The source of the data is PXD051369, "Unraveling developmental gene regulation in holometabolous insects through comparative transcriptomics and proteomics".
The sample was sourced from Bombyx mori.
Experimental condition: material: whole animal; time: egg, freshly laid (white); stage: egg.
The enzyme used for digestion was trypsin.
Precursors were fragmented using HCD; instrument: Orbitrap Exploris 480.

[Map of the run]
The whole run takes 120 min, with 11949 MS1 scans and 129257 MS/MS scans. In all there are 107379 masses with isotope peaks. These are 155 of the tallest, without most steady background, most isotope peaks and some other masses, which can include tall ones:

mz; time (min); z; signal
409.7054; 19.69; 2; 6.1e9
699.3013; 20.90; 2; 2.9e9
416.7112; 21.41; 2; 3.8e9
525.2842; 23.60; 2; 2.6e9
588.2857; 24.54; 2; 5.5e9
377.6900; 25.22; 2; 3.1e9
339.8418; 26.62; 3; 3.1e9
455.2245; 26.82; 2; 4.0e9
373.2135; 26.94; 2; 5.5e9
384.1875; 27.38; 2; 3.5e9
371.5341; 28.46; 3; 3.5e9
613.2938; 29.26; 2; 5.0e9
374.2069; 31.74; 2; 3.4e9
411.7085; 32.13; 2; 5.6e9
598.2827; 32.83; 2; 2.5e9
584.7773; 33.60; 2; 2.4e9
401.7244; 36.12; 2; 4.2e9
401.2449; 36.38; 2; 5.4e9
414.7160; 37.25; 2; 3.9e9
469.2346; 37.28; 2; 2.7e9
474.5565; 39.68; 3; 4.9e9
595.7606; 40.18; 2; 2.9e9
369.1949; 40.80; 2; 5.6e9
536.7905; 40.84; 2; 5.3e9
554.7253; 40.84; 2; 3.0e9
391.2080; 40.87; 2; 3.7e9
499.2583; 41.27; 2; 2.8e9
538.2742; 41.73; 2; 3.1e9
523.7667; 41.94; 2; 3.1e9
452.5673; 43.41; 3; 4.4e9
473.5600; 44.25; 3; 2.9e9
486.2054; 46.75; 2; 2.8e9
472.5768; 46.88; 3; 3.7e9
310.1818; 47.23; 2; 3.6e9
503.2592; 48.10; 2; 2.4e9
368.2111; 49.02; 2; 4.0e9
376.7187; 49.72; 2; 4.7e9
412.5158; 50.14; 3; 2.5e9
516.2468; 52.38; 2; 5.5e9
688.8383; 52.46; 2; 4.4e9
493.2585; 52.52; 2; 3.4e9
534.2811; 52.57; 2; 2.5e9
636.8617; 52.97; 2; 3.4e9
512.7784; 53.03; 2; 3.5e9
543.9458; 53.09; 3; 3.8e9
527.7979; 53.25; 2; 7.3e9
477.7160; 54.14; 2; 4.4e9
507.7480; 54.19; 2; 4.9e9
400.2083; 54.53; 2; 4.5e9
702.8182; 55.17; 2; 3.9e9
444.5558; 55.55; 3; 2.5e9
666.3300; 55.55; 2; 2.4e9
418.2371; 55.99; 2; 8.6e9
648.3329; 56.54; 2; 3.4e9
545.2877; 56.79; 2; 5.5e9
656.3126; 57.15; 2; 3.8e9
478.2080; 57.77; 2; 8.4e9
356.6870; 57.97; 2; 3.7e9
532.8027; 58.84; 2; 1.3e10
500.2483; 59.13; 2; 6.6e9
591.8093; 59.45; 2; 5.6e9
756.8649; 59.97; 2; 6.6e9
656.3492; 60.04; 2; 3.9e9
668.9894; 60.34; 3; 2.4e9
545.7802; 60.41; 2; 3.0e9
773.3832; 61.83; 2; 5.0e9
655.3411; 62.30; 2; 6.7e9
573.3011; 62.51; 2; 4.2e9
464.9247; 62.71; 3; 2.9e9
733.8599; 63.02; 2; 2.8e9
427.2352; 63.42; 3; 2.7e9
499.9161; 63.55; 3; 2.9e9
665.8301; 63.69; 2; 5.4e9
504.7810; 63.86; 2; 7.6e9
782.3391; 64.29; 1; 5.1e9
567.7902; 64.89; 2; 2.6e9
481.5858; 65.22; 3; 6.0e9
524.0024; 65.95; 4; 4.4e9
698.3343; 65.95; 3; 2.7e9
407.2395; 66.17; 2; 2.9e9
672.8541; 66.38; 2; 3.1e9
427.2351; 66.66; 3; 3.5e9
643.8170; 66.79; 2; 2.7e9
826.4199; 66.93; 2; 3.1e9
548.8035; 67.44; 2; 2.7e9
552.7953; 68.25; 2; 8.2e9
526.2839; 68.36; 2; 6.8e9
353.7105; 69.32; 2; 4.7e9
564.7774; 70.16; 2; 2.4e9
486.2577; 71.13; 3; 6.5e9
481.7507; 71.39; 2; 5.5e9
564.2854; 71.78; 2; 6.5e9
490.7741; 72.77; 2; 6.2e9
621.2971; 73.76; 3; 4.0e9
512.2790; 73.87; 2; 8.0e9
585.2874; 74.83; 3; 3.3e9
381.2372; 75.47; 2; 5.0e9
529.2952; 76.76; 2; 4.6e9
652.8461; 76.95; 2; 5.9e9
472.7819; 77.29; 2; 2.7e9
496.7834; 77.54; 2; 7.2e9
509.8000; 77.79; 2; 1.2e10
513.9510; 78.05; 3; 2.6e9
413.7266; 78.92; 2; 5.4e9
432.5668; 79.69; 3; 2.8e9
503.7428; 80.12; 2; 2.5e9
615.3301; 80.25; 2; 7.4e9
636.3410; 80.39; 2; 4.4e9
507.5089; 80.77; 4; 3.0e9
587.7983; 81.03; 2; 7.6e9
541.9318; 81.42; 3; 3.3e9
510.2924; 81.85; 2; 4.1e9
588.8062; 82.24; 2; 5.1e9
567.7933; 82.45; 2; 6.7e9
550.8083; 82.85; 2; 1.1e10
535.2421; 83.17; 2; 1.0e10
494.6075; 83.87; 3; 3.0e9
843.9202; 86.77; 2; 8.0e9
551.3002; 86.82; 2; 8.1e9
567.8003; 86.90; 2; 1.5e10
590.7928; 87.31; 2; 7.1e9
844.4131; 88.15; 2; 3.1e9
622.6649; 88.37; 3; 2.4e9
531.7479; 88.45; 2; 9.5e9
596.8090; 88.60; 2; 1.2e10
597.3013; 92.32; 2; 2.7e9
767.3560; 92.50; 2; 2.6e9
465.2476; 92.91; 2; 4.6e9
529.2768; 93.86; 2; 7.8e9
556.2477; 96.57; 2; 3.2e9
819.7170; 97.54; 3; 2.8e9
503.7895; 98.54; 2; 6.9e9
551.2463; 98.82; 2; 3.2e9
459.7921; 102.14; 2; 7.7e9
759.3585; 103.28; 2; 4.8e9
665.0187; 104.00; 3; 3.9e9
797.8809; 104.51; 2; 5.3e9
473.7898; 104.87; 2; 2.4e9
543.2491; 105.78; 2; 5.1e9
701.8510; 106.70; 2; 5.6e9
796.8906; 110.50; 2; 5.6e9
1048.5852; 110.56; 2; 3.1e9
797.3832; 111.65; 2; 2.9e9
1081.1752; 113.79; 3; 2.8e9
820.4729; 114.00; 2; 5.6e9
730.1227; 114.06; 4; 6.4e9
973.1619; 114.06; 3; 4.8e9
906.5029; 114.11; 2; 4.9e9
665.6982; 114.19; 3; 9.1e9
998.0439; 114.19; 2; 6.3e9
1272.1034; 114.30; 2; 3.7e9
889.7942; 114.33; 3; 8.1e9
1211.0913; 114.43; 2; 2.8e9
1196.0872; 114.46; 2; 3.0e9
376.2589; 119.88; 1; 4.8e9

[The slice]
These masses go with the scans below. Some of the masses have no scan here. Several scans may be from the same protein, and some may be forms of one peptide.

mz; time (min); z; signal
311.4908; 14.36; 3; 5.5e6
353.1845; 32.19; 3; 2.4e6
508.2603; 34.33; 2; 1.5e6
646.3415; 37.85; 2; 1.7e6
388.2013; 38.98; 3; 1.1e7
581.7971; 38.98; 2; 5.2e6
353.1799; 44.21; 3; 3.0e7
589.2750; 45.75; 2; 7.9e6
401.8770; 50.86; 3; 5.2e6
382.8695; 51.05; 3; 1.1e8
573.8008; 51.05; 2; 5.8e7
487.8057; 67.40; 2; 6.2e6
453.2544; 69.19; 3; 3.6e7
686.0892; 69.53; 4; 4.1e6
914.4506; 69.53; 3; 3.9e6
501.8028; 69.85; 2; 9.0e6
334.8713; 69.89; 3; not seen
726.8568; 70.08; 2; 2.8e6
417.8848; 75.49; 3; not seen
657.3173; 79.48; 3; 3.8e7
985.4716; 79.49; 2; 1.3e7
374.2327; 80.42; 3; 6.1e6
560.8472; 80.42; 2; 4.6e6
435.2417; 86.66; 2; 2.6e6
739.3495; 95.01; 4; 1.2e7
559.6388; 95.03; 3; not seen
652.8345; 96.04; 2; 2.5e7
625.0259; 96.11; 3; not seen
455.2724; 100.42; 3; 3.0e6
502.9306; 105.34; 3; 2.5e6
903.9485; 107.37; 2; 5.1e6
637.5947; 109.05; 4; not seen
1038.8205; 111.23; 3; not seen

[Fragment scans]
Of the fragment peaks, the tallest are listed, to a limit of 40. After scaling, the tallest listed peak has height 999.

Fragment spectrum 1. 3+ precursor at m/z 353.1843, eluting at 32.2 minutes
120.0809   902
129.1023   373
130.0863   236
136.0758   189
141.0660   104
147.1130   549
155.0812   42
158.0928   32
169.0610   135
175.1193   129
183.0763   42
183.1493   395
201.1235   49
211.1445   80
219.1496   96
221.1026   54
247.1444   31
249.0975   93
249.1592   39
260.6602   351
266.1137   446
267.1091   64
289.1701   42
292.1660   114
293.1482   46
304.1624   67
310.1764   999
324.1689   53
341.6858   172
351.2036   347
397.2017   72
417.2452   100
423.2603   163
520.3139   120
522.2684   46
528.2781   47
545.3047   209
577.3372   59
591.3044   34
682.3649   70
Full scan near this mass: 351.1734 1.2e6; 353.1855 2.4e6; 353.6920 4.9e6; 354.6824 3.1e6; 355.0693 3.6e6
Ion assignments: 120.0809 = imm(F), 545.3047 = y(4), 341.6858 = y(5)^2, 175.1193 = y(1), 417.2452 = y(3), 219.1496 = a(2), 397.2017 = y(6)-18^2, 682.3649 = y(5), 304.1624 = y(2), 528.2781 = y(4)-17, 158.0928 = y(1)-17, 247.1444 = b(2)
Suggested sequence: FVEHQIER
P(correct): 0.99
Source protein: DICER-2 (Dicer-2, D7UT11)

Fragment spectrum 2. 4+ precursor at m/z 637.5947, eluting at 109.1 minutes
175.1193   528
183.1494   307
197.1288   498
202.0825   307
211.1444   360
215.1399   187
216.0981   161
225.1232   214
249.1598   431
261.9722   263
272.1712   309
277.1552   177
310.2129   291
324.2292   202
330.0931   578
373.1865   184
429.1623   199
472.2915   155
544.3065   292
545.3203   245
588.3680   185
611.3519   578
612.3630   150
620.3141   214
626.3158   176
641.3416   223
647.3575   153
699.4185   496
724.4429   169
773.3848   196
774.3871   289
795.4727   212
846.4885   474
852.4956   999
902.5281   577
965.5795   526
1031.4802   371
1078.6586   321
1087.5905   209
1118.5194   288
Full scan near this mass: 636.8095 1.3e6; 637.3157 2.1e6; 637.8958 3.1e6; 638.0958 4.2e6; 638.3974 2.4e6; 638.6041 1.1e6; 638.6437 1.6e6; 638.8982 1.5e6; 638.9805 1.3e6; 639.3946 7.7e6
Ion assignments: 175.1193 = y(1), 249.1598 = a(2), 544.3065 = y(9)^2, 641.3416 = y(5), 1087.5905 = y(9), 277.1552 = b(2)
Suggested sequence: YIAINSLLSQVEEPLHVHTIDR
P(correct): 0.60
Runners-up: another sequence or form (0.40)
Source protein: DICER-2 (Dicer-2, D7UT11), if the peptide is right
Looks chimeric with: VPLLGALPLEPR, charge 2, m/z 637.90; its peaks: 197.1288 = b(2), 272.1712 = y(2), 310.2129 = b(3), 611.3519 = y(5), 795.4727 = y(7), 852.4956 = y(8), 965.5795 = y(9), 1078.6586 = y(10)

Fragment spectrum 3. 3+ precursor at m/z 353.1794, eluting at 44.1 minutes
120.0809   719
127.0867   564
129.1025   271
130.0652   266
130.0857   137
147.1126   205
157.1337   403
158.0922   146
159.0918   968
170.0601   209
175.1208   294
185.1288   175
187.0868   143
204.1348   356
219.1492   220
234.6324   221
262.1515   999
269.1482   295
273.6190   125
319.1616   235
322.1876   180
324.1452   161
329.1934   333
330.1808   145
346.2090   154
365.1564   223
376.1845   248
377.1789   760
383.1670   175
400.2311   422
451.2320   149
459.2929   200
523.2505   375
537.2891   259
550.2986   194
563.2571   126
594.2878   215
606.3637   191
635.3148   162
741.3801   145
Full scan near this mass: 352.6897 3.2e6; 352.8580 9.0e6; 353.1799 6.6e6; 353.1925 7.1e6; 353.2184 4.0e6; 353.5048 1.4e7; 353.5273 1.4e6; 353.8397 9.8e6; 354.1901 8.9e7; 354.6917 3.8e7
Ion assignments: 159.0918 = imm(W), 129.1025 = y(1)-18, 147.1126 = y(1), 635.3148 = y(5), 130.0857 = y(1)-17
Suggested sequence: VWHLTNC(+57.02)K
P(correct): 0.85
Runners-up: another sequence or form (0.15)
Source protein: Small ribosomal subunit protein RACK1 (692968, Q2F5M4)
Looks chimeric with: ITTGFHAPGR, charge 3, m/z 352.86; its peaks: 175.1208 = y(1), 329.1934 = y(3), 400.2311 = y(4), 537.2891 = y(5), 741.3801 = y(7)

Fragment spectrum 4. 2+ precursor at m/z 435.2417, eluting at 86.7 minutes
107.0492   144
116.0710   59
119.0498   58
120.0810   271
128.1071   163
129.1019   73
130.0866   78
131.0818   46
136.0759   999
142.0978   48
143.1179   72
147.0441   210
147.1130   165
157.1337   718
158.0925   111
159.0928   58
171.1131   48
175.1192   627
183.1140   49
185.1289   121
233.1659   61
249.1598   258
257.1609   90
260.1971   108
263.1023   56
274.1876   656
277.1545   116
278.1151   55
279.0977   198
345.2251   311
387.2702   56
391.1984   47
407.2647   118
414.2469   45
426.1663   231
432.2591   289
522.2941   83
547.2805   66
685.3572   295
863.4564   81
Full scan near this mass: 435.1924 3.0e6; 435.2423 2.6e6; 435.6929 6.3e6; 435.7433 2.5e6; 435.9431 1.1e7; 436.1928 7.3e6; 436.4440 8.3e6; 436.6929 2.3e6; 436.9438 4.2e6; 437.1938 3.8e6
Ion assignments: 136.0759 = imm(Y), 157.1337 = a(2), 685.3572 = y(5), 120.0810 = imm(F), 249.1598 = int. LY-28, 426.1663 = int. YDF, 279.0977 = int. YD, 147.1130 = y(1), 185.1289 = b(2), 407.2647 = y(3), 277.1545 = int. LY, 260.1971 = y(2), 522.2941 = y(4), 130.0866 = y(1)-17, 129.1019 = y(1)-18, 263.1023 = int. DF
Suggested sequence: ALYDFIK
P(correct): 0.90
Source protein: DICER-2 (Dicer-2, D7UT11)

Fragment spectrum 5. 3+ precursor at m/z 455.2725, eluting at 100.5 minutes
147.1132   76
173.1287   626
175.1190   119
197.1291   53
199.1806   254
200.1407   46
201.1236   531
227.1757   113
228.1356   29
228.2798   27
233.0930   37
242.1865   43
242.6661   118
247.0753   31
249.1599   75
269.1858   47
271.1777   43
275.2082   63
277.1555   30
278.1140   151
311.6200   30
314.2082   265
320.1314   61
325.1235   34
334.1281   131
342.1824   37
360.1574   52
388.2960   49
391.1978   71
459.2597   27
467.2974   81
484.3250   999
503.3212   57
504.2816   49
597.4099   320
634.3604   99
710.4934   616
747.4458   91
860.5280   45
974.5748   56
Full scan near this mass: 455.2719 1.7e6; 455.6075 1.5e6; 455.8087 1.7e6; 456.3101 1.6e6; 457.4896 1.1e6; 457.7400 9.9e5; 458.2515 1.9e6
Ion assignments: 199.1806 = a(2), 227.1757 = b(2), 634.3604 = y(5), 747.4458 = y(6), 147.1132 = y(1), 275.2082 = y(2), 503.3212 = y(4), 974.5748 = y(8), 504.2816 = b(4), 388.2960 = y(3), 860.5280 = y(7)
Suggested sequence: ILYNILMDLKK
P(correct): 0.99
Source protein: DICER-2 (Dicer-2, D7UT11)

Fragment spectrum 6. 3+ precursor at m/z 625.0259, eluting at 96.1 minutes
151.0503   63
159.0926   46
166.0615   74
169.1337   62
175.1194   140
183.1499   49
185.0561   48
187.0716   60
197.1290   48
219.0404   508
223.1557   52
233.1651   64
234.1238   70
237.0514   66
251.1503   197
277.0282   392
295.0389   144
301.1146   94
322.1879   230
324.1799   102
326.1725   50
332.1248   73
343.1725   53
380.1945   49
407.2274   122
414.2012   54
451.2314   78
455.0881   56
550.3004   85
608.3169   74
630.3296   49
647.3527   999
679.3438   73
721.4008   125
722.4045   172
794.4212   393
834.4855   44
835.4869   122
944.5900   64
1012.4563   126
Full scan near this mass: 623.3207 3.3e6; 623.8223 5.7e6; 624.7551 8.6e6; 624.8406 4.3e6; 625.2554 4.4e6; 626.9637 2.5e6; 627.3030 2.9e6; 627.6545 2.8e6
Ion assignments: 251.1503 = b(2), 407.2274 = y(3), 550.3004 = b(5), 679.3438 = b(6), 944.5900 = y(8), 223.1557 = a(2), 380.1945 = b(3)
Suggested sequence: LHELGELHPLTLLPYK
P(correct): 0.90
Source protein: DICER-2 (Dicer-2, D7UT11)
Looks chimeric with: GENLILAFSQR, charge 2, m/z 624.34; its peaks: 175.1194 = y(1), 187.0716 = b(2), 301.1146 = b(3), 414.2012 = b(4), 608.3169 = y(5), 721.4008 = y(6), 834.4855 = y(7)

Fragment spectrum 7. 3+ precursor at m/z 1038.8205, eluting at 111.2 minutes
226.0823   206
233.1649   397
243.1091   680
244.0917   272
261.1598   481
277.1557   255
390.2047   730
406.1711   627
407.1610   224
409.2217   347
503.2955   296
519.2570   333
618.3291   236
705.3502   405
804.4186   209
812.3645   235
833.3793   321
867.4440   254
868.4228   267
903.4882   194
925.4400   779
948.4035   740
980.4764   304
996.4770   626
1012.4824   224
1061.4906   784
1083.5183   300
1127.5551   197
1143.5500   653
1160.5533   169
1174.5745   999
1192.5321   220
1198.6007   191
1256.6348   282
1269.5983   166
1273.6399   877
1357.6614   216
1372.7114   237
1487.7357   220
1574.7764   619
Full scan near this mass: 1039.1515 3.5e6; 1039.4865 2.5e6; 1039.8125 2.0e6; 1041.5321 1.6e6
Ion assignments: 925.4400 = y(8), 1143.5500 = y(10), 996.4770 = y(9), 705.3502 = y(6), 1083.5183 = b(10), 503.2955 = y(4), 1256.6348 = y(11), 868.4228 = y(7), 618.3291 = y(5), 812.3645 = b(7), 1012.4824 = b(9), 1269.5983 = b(11)
Suggested sequence: TDPPQC(+57.02)LSLAWSTDGQTLFAGYSDNTIR
P(correct): 0.90
Source protein: Small ribosomal subunit protein RACK1 (692968, Q2F5M4)

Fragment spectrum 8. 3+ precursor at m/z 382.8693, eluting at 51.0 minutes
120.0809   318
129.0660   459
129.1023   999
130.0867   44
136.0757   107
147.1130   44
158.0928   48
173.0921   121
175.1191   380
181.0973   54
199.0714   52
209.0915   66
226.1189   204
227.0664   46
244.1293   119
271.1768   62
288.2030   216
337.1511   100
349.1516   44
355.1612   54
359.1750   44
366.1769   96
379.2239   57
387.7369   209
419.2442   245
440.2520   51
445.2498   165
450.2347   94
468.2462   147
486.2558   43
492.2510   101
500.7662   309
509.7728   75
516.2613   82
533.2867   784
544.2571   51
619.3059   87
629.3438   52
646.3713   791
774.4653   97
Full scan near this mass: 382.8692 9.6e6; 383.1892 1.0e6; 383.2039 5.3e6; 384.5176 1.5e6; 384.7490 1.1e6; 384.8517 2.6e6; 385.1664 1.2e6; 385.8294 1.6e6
Ion assignments: 646.3713 = y(5), 533.2867 = y(4), 129.0660 = b(2), 175.1191 = y(1), 500.7662 = y(8)-18^2, 419.2442 = y(3), 288.2030 = y(2), 387.7369 = y(6)^2, 445.2498 = y(7)^2, 244.1293 = int. DK, 774.4653 = y(6), 516.2613 = y(4)-17, 509.7728 = y(8)^2, 271.1768 = y(2)-17, 379.2239 = y(6)-17^2, 629.3438 = y(5)-17, 158.0928 = y(1)-17, 359.1750 = int. LNM, 486.2558 = int. EDKL
Suggested sequence: GAEDKLNMIR
P(correct): 0.99
Source protein: 14-3-3 protein epsilon (778465, Q1HPT4)

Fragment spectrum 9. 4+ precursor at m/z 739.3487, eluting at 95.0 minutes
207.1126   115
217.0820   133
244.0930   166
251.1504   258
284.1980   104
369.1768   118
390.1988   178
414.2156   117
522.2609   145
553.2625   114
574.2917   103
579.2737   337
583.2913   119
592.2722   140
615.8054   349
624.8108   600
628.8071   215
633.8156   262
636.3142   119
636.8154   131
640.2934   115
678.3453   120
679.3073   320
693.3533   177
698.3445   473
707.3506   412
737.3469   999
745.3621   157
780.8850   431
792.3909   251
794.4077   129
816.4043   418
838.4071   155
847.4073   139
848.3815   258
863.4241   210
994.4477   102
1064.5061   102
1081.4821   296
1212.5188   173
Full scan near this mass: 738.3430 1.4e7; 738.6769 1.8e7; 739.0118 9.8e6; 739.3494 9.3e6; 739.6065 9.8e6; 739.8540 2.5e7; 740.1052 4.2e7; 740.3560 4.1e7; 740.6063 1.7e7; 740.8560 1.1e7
Ion assignments: 579.2737 = b(10)^2, 679.3073 = y(6), 792.3909 = y(7), 628.8071 = b(11)^2, 863.4241 = y(8), 592.2722 = y(5), 678.3453 = b(12)^2
Suggested sequence: LYGHSHFISDVVLSSDGNYALSGSWDK
P(correct): 0.90
Source protein: Small ribosomal subunit protein RACK1 (692968, Q2F5M4)
Looks chimeric with: LHYIGHSQGATTFFALMSEQPSYNEK, charge 4, m/z 739.85; its peaks: 251.1504 = b(2), 390.1988 = y(3), 414.2156 = b(3), 553.2625 = y(4), 640.2934 = y(5), 737.3469 = y(6), 994.4477 = y(8), 1081.4821 = y(9), 1212.5188 = y(10)

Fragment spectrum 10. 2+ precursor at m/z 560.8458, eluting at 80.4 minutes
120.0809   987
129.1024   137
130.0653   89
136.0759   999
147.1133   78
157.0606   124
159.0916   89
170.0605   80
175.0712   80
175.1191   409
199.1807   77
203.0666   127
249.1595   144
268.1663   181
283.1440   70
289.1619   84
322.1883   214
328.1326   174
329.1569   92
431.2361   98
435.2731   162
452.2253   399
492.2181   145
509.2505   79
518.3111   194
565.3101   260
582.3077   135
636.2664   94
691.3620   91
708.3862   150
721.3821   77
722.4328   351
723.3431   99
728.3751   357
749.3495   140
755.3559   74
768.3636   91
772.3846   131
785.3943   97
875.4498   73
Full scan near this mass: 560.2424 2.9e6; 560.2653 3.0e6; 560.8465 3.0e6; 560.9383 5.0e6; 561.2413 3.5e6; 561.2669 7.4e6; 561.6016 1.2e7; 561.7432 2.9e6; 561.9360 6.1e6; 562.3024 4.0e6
Ion assignments: 175.1191 = y(1), 722.4328 = y(6), 268.1663 = b(3)-18
Suggested sequence: ATLLPSIIHR
P(correct): 0.60
Runners-up: another sequence or form (0.40)
Source protein: DICER-2 (Dicer-2, D7UT11), if the peptide is right

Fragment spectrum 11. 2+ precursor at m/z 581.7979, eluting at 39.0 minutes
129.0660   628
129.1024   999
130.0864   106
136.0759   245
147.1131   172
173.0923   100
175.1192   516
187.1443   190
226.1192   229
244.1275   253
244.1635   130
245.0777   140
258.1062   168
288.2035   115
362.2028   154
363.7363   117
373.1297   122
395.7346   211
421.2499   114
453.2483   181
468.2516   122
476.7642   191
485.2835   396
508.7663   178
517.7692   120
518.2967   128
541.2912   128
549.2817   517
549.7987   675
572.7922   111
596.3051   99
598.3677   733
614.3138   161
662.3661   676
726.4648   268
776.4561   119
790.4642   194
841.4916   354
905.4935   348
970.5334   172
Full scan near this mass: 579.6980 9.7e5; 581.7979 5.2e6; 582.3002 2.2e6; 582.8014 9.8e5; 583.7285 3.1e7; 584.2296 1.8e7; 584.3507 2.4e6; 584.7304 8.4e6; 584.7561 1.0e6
Against scan 8, this peptide measures about 16.00 Da heavier. Shared peaks include that scan's b(2), y(1) and y(2). Shifted by that mass, divided by the ion's charge: that scan's y(4) to 549.2817, y(5) to 662.3661, y(6) to 790.4642, y(6)^2 to 395.7346, y(7)^2 to 453.2483.
Ion assignments: 598.3677 = y(5)-64, 662.3661 = y(5), 549.7987 = precursor-64^2, 129.0660 = b(2), 549.2817 = y(4), 175.1192 = y(1), 485.2835 = y(4)-64, 841.4916 = y(7)-64, 905.4935 = y(7), 726.4648 = y(6)-64, 244.1275 = int. DK, 395.7346 = y(6)^2, 790.4642 = y(6), 453.2483 = y(7)^2, 508.7663 = y(8)-18^2, 970.5334 = y(8)-64, 258.1062 = b(3), 614.3138 = b(6), 245.0777 = int. ED, 517.7692 = y(8)^2, 363.7363 = y(6)-64^2, 288.2035 = y(2), 421.2499 = y(7)-64^2, 572.7922 = precursor-18^2, 596.3051 = b(6)-18
Suggested sequence: GAEDKLNM(+15.99)IR
P(correct): 0.99
Source protein: 14-3-3 protein epsilon (778465, Q1HPT4)

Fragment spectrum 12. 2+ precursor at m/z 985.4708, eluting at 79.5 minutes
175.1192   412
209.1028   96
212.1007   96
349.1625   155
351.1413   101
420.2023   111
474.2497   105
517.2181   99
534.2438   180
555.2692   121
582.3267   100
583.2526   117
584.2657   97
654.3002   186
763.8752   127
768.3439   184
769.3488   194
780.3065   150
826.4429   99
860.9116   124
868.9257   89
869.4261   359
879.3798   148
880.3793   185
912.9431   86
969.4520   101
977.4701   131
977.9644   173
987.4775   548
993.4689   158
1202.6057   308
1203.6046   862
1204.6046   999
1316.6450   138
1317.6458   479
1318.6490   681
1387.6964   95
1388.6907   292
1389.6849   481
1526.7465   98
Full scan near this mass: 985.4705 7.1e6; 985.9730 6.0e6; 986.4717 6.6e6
Ion assignments: 175.1192 = y(1), 1202.6057 = y(10), 654.3002 = b(6), 768.3439 = b(7), 780.3065 = y(6), 879.3798 = y(7), 1316.6450 = y(11)
Suggested sequence: FSPNHANPIIVSC(+57.02)GWDR
P(correct): 0.90
Source protein: Small ribosomal subunit protein RACK1 (692968, Q2F5M4)

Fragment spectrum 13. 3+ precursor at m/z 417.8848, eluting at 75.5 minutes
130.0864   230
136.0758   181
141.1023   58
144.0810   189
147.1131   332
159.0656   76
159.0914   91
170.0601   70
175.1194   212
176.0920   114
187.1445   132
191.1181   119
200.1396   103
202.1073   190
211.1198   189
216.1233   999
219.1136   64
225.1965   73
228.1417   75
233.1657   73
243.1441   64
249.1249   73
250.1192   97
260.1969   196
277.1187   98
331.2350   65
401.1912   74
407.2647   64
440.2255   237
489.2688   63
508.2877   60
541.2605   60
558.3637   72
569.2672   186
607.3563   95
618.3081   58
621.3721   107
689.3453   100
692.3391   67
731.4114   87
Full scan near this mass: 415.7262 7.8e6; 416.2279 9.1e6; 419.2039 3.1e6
Ion assignments: 147.1131 = y(1), 440.2255 = b(4), 130.0864 = y(1)-17, 260.1969 = y(2), 211.1198 = b(2)-17, 569.2672 = b(5), 407.2647 = y(3)
Suggested sequence: ARPDEFEFLK
P(correct): 0.99
Source protein: DICER-2 (Dicer-2, D7UT11)

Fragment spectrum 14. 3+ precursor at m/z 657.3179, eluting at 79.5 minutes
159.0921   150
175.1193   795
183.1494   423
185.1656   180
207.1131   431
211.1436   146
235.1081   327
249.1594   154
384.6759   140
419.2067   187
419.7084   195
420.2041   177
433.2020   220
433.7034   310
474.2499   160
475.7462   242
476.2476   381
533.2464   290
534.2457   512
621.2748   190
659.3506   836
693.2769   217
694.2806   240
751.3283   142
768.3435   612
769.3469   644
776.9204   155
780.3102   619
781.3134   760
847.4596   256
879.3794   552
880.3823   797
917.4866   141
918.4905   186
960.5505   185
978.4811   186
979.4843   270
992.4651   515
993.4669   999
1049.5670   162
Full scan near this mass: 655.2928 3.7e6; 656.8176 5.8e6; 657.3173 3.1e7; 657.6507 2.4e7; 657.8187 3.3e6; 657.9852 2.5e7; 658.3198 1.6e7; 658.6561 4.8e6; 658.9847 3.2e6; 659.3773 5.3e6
The same neutral mass as scan 12, at another charge and at about the same time. The peaks in common include that scan's b(7), y(1), y(6) and y(7).
Ion assignments: 175.1193 = y(1), 780.3102 = y(6), 768.3435 = b(7), 879.3794 = y(7), 992.4651 = y(8), 534.2457 = int. PNHAN, 207.1131 = a(2), 235.1081 = b(2), 533.2464 = y(4), 433.2020 = b(8)^2, 693.2769 = y(5), 978.4811 = b(9), 159.0921 = imm(W), 384.6759 = b(7)^2
Suggested sequence: FSPNHANPIIVSC(+57.02)GWDR
P(correct): 0.99
Source protein: Small ribosomal subunit protein RACK1 (692968, Q2F5M4)

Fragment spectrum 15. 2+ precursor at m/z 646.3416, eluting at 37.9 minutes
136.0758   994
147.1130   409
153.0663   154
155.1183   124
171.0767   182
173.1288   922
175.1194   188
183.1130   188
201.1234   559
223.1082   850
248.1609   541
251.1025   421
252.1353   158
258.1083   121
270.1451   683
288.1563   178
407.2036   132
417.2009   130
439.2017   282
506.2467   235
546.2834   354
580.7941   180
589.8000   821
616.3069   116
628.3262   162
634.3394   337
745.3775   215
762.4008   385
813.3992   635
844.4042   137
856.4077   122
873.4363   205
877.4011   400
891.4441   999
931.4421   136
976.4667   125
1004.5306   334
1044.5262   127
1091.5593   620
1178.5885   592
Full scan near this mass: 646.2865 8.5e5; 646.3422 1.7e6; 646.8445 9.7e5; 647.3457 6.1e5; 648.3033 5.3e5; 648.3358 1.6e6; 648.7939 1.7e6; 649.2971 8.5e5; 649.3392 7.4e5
Ion assignments: 891.4441 = y(7), 173.1288 = a(2), 589.8000 = y(10)^2, 270.1451 = b(3)-18, 1091.5593 = y(9), 1178.5885 = y(10), 201.1234 = b(2), 248.1609 = y(2), 147.1130 = y(1), 762.4008 = y(6), 546.2834 = y(9)^2, 634.3394 = y(5), 1004.5306 = y(8), 506.2467 = y(4), 745.3775 = y(6)-17, 873.4363 = y(7)-18, 183.1130 = b(2)-18, 580.7941 = y(10)-18^2, 288.1563 = b(3), 417.2009 = int. SSIE, 1044.5262 = b(9), 258.1083 = int. EQ
Suggested sequence: ISSIEQKEETK
P(correct): 0.99
Source protein: 14-3-3 protein epsilon (778465, Q1HPT4)

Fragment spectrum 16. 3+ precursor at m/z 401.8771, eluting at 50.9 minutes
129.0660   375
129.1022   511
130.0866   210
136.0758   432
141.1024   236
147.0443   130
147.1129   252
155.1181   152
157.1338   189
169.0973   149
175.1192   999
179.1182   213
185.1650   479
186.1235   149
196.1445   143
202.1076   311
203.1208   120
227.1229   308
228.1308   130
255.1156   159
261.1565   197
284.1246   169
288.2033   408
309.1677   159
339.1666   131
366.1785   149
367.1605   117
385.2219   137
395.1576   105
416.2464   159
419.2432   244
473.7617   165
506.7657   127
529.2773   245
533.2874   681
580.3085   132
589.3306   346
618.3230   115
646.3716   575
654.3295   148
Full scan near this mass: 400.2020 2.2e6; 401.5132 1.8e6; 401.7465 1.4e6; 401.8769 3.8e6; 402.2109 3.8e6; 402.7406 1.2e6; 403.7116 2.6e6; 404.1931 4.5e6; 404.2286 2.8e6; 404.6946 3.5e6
Compared with scan 8, the neutral mass is about 57.02 Da heavier. The peaks in common include scan 8's b(2), y(1), y(2), y(3), y(4) and y(5). Moved by the same mass, divided by the ion's charge: that scan's y(6)^2 to 416.2464, y(7)^2 to 473.7617.
Ion assignments: 175.1192 = y(1), 533.2874 = y(4), 646.3716 = y(5), 288.2033 = y(2), 129.0660 = b(2), 529.2773 = y(8)-18^2, 419.2432 = y(3), 473.7617 = y(7)^2, 416.2464 = y(6)^2
Suggested sequence: GAEDK(+57.02)LNMIR
P(correct): 0.90
Source protein: 14-3-3 protein epsilon (778465, Q1HPT4)

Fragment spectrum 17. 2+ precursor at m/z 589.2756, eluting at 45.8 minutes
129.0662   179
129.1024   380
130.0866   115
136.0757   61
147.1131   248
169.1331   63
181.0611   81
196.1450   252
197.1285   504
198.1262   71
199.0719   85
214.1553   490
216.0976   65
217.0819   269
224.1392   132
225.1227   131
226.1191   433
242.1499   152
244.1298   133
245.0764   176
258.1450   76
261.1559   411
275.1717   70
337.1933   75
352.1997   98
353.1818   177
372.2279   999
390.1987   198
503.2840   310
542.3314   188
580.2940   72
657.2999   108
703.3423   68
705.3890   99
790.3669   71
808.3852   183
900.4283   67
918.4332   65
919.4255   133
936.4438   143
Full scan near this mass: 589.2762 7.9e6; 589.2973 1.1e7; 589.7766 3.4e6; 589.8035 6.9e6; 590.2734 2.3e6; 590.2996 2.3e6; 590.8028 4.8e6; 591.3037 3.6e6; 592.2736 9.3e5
Ion assignments: 372.2279 = y(3), 129.1024 = y(1)-18, 217.0819 = a(2), 147.1131 = y(1), 542.3314 = y(5), 245.0764 = b(2), 130.0866 = y(1)-17, 705.3890 = y(6), 258.1450 = y(2)-17, 275.1717 = y(2), 136.0757 = imm(Y)
Suggested sequence: DENNYGIPQK
P(correct): 0.99
Source protein: Small ribosomal subunit protein RACK1 (692968, Q2F5M4)

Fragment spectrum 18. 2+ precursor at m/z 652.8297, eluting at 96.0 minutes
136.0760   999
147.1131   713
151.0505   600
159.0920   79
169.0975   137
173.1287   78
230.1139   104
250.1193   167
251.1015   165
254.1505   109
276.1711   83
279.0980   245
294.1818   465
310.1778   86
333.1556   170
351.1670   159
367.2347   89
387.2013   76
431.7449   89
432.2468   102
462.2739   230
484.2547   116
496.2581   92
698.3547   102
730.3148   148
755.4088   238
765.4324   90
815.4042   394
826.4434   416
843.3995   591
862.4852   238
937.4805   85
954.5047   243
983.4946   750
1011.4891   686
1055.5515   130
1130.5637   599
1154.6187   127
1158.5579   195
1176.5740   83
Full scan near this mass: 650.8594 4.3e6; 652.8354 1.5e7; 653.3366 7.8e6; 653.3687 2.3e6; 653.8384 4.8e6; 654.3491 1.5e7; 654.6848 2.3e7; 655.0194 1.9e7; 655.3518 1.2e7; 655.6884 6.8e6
Ion assignments: 136.0760 = imm(Y), 147.1131 = y(1), 279.0980 = b(2), 862.4852 = y(7), 251.1015 = a(2), 254.1505 = int. PGV, 432.2468 = y(7)^2 13C, 496.2581 = y(3), 765.4324 = y(6), 367.2347 = int. PGVL, 431.7449 = y(7)^2, 310.1778 = y(2), 159.0920 = imm(W)
Suggested sequence: YDYPGVLWYK as its M+1 isotope
P(correct): 0.90
Source protein: DICER-2 (Dicer-2, D7UT11)

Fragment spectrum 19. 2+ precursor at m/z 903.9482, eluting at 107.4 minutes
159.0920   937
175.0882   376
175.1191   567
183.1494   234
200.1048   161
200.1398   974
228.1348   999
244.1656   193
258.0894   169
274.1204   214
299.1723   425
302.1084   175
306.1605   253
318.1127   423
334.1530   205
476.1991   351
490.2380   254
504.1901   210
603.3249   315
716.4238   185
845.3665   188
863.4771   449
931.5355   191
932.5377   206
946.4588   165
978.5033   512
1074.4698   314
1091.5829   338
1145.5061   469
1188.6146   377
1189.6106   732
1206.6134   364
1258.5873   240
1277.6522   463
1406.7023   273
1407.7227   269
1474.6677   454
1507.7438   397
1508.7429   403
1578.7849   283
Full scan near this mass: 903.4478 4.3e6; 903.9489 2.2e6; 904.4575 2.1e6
Ion assignments: 228.1348 = b(2), 200.1398 = a(2), 1189.6106 = y(10)-18 13C, 175.1191 = y(1), 978.5033 = y(8), 1277.6522 = y(11), 863.4771 = y(7), 299.1723 = b(3), 1508.7429 = y(13) 13C, 1507.7438 = y(13), 1188.6146 = y(10)-18, 1206.6134 = y(10), 1091.5829 = y(9), 603.3249 = y(5), 1578.7849 = y(14), 1406.7023 = y(12), 490.2380 = y(4)
Suggested sequence: NLATEADIDFLLNNSR as its M+1 isotope
P(correct): 0.90
Source protein: DICER-2 (Dicer-2, D7UT11)

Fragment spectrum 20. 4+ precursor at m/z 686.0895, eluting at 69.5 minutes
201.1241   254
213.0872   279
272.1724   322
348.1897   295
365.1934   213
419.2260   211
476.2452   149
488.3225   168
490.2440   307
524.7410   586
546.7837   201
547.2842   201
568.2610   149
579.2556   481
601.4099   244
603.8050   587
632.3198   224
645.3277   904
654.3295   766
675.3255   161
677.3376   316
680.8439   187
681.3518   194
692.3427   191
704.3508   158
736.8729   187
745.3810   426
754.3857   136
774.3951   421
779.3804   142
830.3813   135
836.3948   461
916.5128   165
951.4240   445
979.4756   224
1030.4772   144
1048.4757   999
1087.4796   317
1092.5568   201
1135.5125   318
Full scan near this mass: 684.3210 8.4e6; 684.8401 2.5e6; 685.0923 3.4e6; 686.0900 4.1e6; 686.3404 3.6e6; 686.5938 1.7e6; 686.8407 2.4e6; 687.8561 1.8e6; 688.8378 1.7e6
Ion assignments: 1048.4757 = y(11), 645.3277 = b(12)-18^2, 654.3295 = b(12)^2, 603.8050 = b(11)^2, 524.7410 = y(11)^2, 579.2556 = y(6), 836.3948 = y(9), 951.4240 = y(10), 745.3810 = b(14)-18^2, 1135.5125 = y(12), 490.2440 = b(9)^2, 348.1897 = y(4), 213.0872 = int. PD, 201.1241 = int. TV, 979.4756 = b(9), 365.1934 = b(3), 419.2260 = y(5), 547.2842 = b(10)^2 13C, 546.7837 = b(10)^2, 1092.5568 = b(10), 692.3427 = y(7), 568.2610 = y(12)^2, 1030.4772 = y(11)-18, 779.3804 = y(8), 754.3857 = b(14)^2
Suggested sequence: INHLGHSGYLNTVTVSPDGSLC(+57.02)ASGGK
P(correct): 0.99
Source protein: Small ribosomal subunit protein RACK1 (692968, Q2F5M4)

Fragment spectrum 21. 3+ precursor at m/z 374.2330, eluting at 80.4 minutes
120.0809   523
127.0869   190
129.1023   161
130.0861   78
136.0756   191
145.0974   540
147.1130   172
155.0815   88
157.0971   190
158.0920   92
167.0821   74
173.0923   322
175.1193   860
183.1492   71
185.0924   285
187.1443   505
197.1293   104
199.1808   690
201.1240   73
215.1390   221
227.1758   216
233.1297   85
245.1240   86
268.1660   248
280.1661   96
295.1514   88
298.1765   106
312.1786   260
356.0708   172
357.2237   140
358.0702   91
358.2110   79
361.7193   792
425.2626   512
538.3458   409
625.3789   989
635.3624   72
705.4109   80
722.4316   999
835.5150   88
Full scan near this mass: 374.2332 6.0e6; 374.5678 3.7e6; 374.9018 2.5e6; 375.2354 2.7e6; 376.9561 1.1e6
Ion assignments: 722.4316 = y(6), 625.3789 = y(5), 175.1193 = y(1), 361.7193 = y(6)^2, 199.1808 = int. LL-28, 145.0974 = a(2), 425.2626 = y(3), 187.1443 = int. TL-28, 538.3458 = y(4), 173.0923 = b(2), 185.0924 = int. PS, 312.1786 = y(2), 268.1660 = b(3)-18, 215.1390 = int. TL, 227.1758 = int. LL, 157.0971 = int. PS-28, 298.1765 = int. LPS, 197.1293 = int. TL-18, 280.1661 = int. LPS-18, 158.0920 = y(1)-17, 155.0815 = b(2)-18, 295.1514 = y(2)-17, 835.5150 = y(7), 705.4109 = y(6)-17, 167.0821 = int. PS-18, 201.1240 = int. SI
Suggested sequence: ATLLPSIIHR
P(correct): 0.99
Source protein: DICER-2 (Dicer-2, D7UT11)

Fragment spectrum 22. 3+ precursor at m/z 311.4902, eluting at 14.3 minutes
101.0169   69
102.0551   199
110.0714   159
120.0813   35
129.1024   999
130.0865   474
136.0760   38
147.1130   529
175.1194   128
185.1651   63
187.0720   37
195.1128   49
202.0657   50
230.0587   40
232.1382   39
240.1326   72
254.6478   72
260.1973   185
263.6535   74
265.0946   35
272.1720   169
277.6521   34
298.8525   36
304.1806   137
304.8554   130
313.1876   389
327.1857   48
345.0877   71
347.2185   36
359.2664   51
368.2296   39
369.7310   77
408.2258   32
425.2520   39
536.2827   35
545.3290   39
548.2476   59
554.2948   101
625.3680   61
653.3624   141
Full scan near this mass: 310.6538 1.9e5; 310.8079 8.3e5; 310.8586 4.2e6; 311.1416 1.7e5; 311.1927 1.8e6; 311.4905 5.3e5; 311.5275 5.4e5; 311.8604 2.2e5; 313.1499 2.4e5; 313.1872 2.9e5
Ion assignments: 129.1024 = y(1)-18, 147.1130 = y(1), 130.0865 = y(1)-17, 102.0551 = imm(E), 110.0714 = imm(H), 304.1806 = b(2), 548.2476 = b(4), 120.0813 = imm(F)
Suggested sequence: RFEDHTK
P(correct): 0.95
Source protein: Small ribosomal subunit protein RACK1 (692968, Q2F5M4)

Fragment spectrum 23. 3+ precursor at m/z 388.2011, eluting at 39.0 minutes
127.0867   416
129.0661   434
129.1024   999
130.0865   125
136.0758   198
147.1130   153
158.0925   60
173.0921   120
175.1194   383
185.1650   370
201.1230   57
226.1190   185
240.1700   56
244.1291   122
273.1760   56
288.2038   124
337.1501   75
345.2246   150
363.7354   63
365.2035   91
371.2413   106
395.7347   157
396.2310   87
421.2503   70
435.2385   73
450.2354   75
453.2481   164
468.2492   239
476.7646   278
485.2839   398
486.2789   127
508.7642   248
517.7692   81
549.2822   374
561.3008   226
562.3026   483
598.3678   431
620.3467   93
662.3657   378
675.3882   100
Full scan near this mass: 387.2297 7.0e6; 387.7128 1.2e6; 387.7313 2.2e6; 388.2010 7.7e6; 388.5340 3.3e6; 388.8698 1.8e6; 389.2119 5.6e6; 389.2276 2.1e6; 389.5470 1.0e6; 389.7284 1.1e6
Same neutral mass as scan 11, in a different charge state and at about the same time. Shared peaks include scan 11's b(2), y(1), y(2), y(4), y(5), y(6)^2, y(7)^2 and y(8)^2.
Ion assignments: 129.0661 = b(2), 598.3678 = y(5)-64, 485.2839 = y(4)-64, 175.1194 = y(1), 662.3657 = y(5), 549.2822 = y(4), 508.7642 = y(8)-18^2, 453.2481 = y(7)^2, 395.7347 = y(6)^2, 288.2038 = y(2), 371.2413 = y(3)-64, 517.7692 = y(8)^2, 435.2385 = y(3), 421.2503 = y(7)-64^2, 363.7354 = y(6)-64^2, 158.0925 = y(1)-17
Suggested sequence: GAEDKLNM(+15.99)IR
P(correct): 0.99
Source protein: 14-3-3 protein epsilon (778465, Q1HPT4)

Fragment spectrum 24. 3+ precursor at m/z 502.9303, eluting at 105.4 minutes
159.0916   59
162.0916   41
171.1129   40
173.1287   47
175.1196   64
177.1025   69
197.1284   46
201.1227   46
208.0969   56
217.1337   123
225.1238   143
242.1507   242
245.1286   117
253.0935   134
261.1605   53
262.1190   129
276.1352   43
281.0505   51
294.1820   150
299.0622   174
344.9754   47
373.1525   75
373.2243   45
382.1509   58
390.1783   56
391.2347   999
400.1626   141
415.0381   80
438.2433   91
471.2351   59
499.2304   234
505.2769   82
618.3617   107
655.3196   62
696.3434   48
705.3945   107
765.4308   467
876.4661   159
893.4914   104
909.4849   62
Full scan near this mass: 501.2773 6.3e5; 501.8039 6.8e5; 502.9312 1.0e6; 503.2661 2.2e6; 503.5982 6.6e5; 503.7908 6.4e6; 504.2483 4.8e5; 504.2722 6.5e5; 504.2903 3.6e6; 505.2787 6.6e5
Ion assignments: 391.2347 = y(3), 499.2304 = b(4), 294.1820 = y(2), 400.1626 = b(3), 253.0935 = b(2), 217.1337 = int. PF-28, 245.1286 = int. PF, 618.3617 = y(5), 705.3945 = y(6), 505.2769 = y(4), 655.3196 = b(6), 909.4849 = y(8), 471.2351 = a(4), 382.1509 = b(3)-18, 173.1287 = int. SI-28, 201.1227 = int. SI, 373.2243 = y(3)-18
Suggested sequence: HDFVVGFSINPFK
P(correct): 0.99
Source protein: DICER-2 (Dicer-2, D7UT11)

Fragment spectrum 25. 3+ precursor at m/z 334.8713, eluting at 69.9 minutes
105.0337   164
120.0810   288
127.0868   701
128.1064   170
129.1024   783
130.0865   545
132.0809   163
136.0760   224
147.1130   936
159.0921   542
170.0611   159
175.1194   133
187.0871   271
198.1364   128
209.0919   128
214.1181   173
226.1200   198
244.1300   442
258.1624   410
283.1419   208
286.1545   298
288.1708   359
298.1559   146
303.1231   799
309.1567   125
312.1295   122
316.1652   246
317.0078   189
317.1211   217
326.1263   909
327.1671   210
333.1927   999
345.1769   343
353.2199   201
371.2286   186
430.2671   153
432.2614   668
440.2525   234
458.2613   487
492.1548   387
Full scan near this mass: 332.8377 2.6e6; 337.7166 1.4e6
Ion assignments: 333.1927 = y(2), 147.1130 = y(1), 129.1024 = y(1)-18, 432.2614 = y(3), 130.0865 = y(1)-17, 159.0921 = imm(W), 458.2613 = b(4), 244.1300 = b(2), 258.1624 = int. VW-28, 345.1769 = b(3), 286.1545 = int. VW, 316.1652 = y(2)-17, 440.2525 = b(4)-18, 327.1671 = b(3)-18, 226.1200 = b(2)-18, 430.2671 = a(4)
Suggested sequence: DKTLIVWK
P(correct): 0.99
Source protein: Small ribosomal subunit protein RACK1 (692968, Q2F5M4)

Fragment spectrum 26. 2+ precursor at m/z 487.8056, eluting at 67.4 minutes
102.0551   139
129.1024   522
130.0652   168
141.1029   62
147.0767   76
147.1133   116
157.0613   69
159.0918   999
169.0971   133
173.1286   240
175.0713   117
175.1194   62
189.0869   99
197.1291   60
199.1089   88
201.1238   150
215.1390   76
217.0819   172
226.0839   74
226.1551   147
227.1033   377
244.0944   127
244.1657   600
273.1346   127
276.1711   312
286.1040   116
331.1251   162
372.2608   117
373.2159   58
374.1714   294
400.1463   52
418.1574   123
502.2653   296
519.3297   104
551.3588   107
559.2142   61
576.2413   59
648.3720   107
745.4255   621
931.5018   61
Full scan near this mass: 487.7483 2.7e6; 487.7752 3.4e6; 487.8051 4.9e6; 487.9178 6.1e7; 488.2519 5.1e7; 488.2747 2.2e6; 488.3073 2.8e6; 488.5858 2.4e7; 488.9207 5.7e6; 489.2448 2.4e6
Ion assignments: 129.1024 = y(1)-18, 169.0971 = b(2), 147.1133 = y(1), 551.3588 = y(5), 141.1029 = a(2)
Suggested sequence: APAIAPPPIK
P(correct): 0.80
Runners-up: APAIAPPIPK (0.10)
The order of two neighbouring residues is in doubt.
Source protein: DICER-2 (Dicer-2, D7UT11), if the peptide is right
Looks chimeric with: ISSENWPEFKPK, charge 3, m/z 487.92; its peaks: 201.1238 = b(2), 244.1657 = y(2), 372.2608 = y(3), 519.3297 = y(4), 648.3720 = y(5), 745.4255 = y(6), 931.5018 = y(7)

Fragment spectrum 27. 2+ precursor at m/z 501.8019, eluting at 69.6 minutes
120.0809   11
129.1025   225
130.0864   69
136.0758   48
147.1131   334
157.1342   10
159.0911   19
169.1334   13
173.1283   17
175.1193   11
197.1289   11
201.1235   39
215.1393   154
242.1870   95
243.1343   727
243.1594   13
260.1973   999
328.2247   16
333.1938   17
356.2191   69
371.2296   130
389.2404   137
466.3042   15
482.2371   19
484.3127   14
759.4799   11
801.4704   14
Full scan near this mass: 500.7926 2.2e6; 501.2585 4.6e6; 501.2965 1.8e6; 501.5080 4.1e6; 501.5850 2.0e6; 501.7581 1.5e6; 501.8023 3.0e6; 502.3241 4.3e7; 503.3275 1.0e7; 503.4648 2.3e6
Ion assignments: 147.1131 = y(1), 129.1025 = y(1)-18, 371.2296 = y(6)-18^2, 130.0864 = y(1)-17, 159.0911 = imm(W), 333.1938 = y(2), 759.4799 = y(6)
Suggested sequence: DKTLIVWK
P(correct): 0.90
Source protein: Small ribosomal subunit protein RACK1 (692968, Q2F5M4)

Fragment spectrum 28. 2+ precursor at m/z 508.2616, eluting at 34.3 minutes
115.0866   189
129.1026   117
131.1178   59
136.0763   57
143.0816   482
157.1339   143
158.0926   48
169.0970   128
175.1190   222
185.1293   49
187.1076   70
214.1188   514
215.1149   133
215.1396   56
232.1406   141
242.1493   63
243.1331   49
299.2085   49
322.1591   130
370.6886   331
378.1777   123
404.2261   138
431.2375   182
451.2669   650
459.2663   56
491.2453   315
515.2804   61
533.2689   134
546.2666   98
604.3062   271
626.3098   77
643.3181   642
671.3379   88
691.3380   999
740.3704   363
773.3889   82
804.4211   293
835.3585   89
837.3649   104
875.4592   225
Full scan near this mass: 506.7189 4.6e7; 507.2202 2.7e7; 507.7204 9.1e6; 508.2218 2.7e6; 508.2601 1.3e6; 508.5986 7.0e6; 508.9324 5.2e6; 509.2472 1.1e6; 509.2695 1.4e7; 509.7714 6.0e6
Ion assignments: 175.1190 = y(1), 773.3889 = y(7), 459.2663 = y(4), 215.1396 = a(2), 243.1331 = b(2), 158.0926 = y(1)-17
Suggested sequence: LEAQDGINR
P(correct): 0.90
Source protein: Cyclin-dependent kinase 7 (100379321, D2IGZ5)

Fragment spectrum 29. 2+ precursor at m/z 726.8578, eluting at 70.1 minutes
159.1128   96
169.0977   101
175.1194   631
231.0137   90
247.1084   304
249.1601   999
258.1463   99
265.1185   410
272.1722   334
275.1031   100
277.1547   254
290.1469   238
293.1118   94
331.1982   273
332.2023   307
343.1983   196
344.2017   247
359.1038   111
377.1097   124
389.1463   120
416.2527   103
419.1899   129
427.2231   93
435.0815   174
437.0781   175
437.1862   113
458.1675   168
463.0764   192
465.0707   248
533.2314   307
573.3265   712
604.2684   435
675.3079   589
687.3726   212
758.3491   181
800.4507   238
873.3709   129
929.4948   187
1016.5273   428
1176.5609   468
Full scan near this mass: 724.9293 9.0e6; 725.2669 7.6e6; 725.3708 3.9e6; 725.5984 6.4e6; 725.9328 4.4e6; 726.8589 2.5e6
Ion assignments: 249.1601 = a(2), 573.3265 = y(5), 1176.5609 = y(10), 1016.5273 = y(9), 277.1547 = b(2), 800.4507 = y(7), 687.3726 = y(6), 929.4948 = y(8), 437.1862 = b(3), 258.1463 = y(2)-18
Suggested sequence: YLC(+57.02)SELNPSLEK
P(correct): 0.99
Source protein: DICER-2 (Dicer-2, D7UT11)

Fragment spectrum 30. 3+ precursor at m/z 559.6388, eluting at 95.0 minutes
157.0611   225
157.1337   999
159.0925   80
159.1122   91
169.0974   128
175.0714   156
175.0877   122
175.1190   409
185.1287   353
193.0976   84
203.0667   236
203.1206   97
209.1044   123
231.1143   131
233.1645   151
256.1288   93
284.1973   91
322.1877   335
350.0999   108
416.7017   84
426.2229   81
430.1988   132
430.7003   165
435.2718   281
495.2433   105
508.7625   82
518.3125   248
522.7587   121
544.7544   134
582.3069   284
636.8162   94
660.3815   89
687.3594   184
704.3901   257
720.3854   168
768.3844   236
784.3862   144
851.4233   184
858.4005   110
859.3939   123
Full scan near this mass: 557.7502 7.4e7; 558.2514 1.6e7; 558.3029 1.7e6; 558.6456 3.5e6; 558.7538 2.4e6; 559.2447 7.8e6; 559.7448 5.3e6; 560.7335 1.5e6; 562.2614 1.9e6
Ion assignments: 687.3594 = b(6)
Suggested sequence: ARPYQAILEEIASSK as its M+1 isotope
P(correct): 0.40
Runners-up: AAIRFTWGHYAARR as its M+1 isotope (0.15); another sequence or form (0.45)
Different peptides fit this precursor.
Source protein: DICER-2 (Dicer-2, D7UT11), if the peptide is right

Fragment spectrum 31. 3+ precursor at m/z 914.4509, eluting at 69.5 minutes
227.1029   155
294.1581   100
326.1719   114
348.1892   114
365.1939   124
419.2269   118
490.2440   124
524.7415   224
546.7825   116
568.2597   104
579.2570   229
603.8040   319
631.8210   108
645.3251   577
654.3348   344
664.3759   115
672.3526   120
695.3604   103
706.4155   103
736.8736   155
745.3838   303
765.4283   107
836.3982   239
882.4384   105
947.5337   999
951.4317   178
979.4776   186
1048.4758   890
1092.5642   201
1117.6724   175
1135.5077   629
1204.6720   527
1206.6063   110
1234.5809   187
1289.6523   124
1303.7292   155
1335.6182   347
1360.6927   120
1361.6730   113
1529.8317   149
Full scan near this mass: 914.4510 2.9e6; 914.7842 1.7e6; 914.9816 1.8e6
Same neutral mass as scan 20, in a different charge state and at about the same time. Shared peaks include that scan's y(5), y(6), y(9), y(10), y(11), y(11)^2, y(12) and y(12)^2.
Ion assignments: 1048.4758 = y(11), 1135.5077 = y(12), 645.3251 = b(12)-18^2, 1335.6182 = y(14), 654.3348 = b(12)^2, 603.8040 = b(11)^2, 745.3838 = b(14)-18^2, 836.3982 = y(9), 579.2570 = y(6), 524.7415 = y(11)^2, 1092.5642 = b(10), 1234.5809 = y(13), 979.4776 = b(9), 951.4317 = y(10), 1289.6523 = b(12)-18, 490.2440 = b(9)^2, 365.1939 = b(3), 672.3526 = b(6), 419.2269 = y(5), 546.7825 = b(10)^2, 348.1892 = y(4), 1206.6063 = b(11), 568.2597 = y(12)^2, 695.3604 = b(13)-17^2
Suggested sequence: INHLGHSGYLNTVTVSPDGSLC(+57.02)ASGGK
P(correct): 0.99
Source protein: Small ribosomal subunit protein RACK1 (692968, Q2F5M4)

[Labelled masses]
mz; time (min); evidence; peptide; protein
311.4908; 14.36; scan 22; RFEDHTK; Small ribosomal subunit protein RACK1 (Q2F5M4)
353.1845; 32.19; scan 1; FVEHQIER; Dicer-2
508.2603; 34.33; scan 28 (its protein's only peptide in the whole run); LEAQDGINR; Cyclin-dependent kinase 7 (D2IGZ5) (rests on one peptide)
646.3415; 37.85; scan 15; ISSIEQKEETK; 14-3-3 protein epsilon (Q1HPT4)
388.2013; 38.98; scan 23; GAEDKLNM(+15.99)IR; 14-3-3 protein epsilon (Q1HPT4)
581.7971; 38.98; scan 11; GAEDKLNM(+15.99)IR; 14-3-3 protein epsilon (Q1HPT4)
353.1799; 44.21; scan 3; VWHLTNC(+57.02)K; Small ribosomal subunit protein RACK1 (Q2F5M4)
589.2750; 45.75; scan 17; DENNYGIPQK; Small ribosomal subunit protein RACK1 (Q2F5M4)
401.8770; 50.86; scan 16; GAEDK(+57.02)LNMIR; 14-3-3 protein epsilon (Q1HPT4)
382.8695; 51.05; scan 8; GAEDKLNMIR; 14-3-3 protein epsilon (Q1HPT4)
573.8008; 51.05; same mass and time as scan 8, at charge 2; GAEDKLNMIR; 14-3-3 protein epsilon (Q1HPT4)
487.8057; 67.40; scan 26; APAIAPPPIK (uncertain); Dicer-2, if the peptide is right
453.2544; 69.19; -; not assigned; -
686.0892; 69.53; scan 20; INHLGHSGYLNTVTVSPDGSLC(+57.02)ASGGK; Small ribosomal subunit protein RACK1 (Q2F5M4)
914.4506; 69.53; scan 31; INHLGHSGYLNTVTVSPDGSLC(+57.02)ASGGK; Small ribosomal subunit protein RACK1 (Q2F5M4)
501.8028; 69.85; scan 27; DKTLIVWK; Small ribosomal subunit protein RACK1 (Q2F5M4)
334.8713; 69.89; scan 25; DKTLIVWK; Small ribosomal subunit protein RACK1 (Q2F5M4)
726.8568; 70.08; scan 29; YLC(+57.02)SELNPSLEK; Dicer-2
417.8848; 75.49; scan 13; ARPDEFEFLK; Dicer-2
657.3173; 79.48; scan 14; FSPNHANPIIVSC(+57.02)GWDR; Small ribosomal subunit protein RACK1 (Q2F5M4)
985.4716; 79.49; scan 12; FSPNHANPIIVSC(+57.02)GWDR; Small ribosomal subunit protein RACK1 (Q2F5M4)
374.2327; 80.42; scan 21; ATLLPSIIHR; Dicer-2
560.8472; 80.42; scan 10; ATLLPSIIHR (uncertain); Dicer-2, if the peptide is right
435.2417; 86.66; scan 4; ALYDFIK; Dicer-2
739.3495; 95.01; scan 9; LYGHSHFISDVVLSSDGNYALSGSWDK; Small ribosomal subunit protein RACK1 (Q2F5M4)
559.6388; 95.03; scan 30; ARPYQAILEEIASSK as its M+1 isotope (only a guess); Dicer-2, if the peptide is right
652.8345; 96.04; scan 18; YDYPGVLWYK as its M+1 isotope; Dicer-2
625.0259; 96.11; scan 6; LHELGELHPLTLLPYK; Dicer-2
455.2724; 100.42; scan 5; ILYNILMDLKK; Dicer-2
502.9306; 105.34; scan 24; HDFVVGFSINPFK; Dicer-2
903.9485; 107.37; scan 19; NLATEADIDFLLNNSR as its M+1 isotope; Dicer-2
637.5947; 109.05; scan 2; YIAINSLLSQVEEPLHVHTIDR (uncertain); Dicer-2, if the peptide is right
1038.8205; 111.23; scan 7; TDPPQC(+57.02)LSLAWSTDGQTLFAGYSDNTIR; Small ribosomal subunit protein RACK1 (Q2F5M4)

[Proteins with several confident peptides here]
- Scans 1, 4, 5, 6, 13, 18, 19, 21, 24 and 29: 10 peptides of DICER-2 (Dicer-2, D7UT11). These scans cover residues 413-446, 660-675, 755-761, 999-1018, 1408-1423, 1514-1525 and 1530-1537 of its 1677 residues. Scans 2, 10, 26 and 30 may belong here too.
- Scans 3, 7, 9, 12, 14, 17, 20, 22, 25, 27 and 31: 8 peptides of Small ribosomal subunit protein RACK1 (692968, Q2F5M4). These scans cover residues 37-44, 48-57, 59-85, 100-106, 156-172, 176-183, 186-212 and 283-310 of its 319 residues.
- Scans 8, 11, 15, 16 and 23: 2 peptides of 14-3-3 protein epsilon (778465, Q1HPT4). These scans cover residues 66-86 of its 262 residues.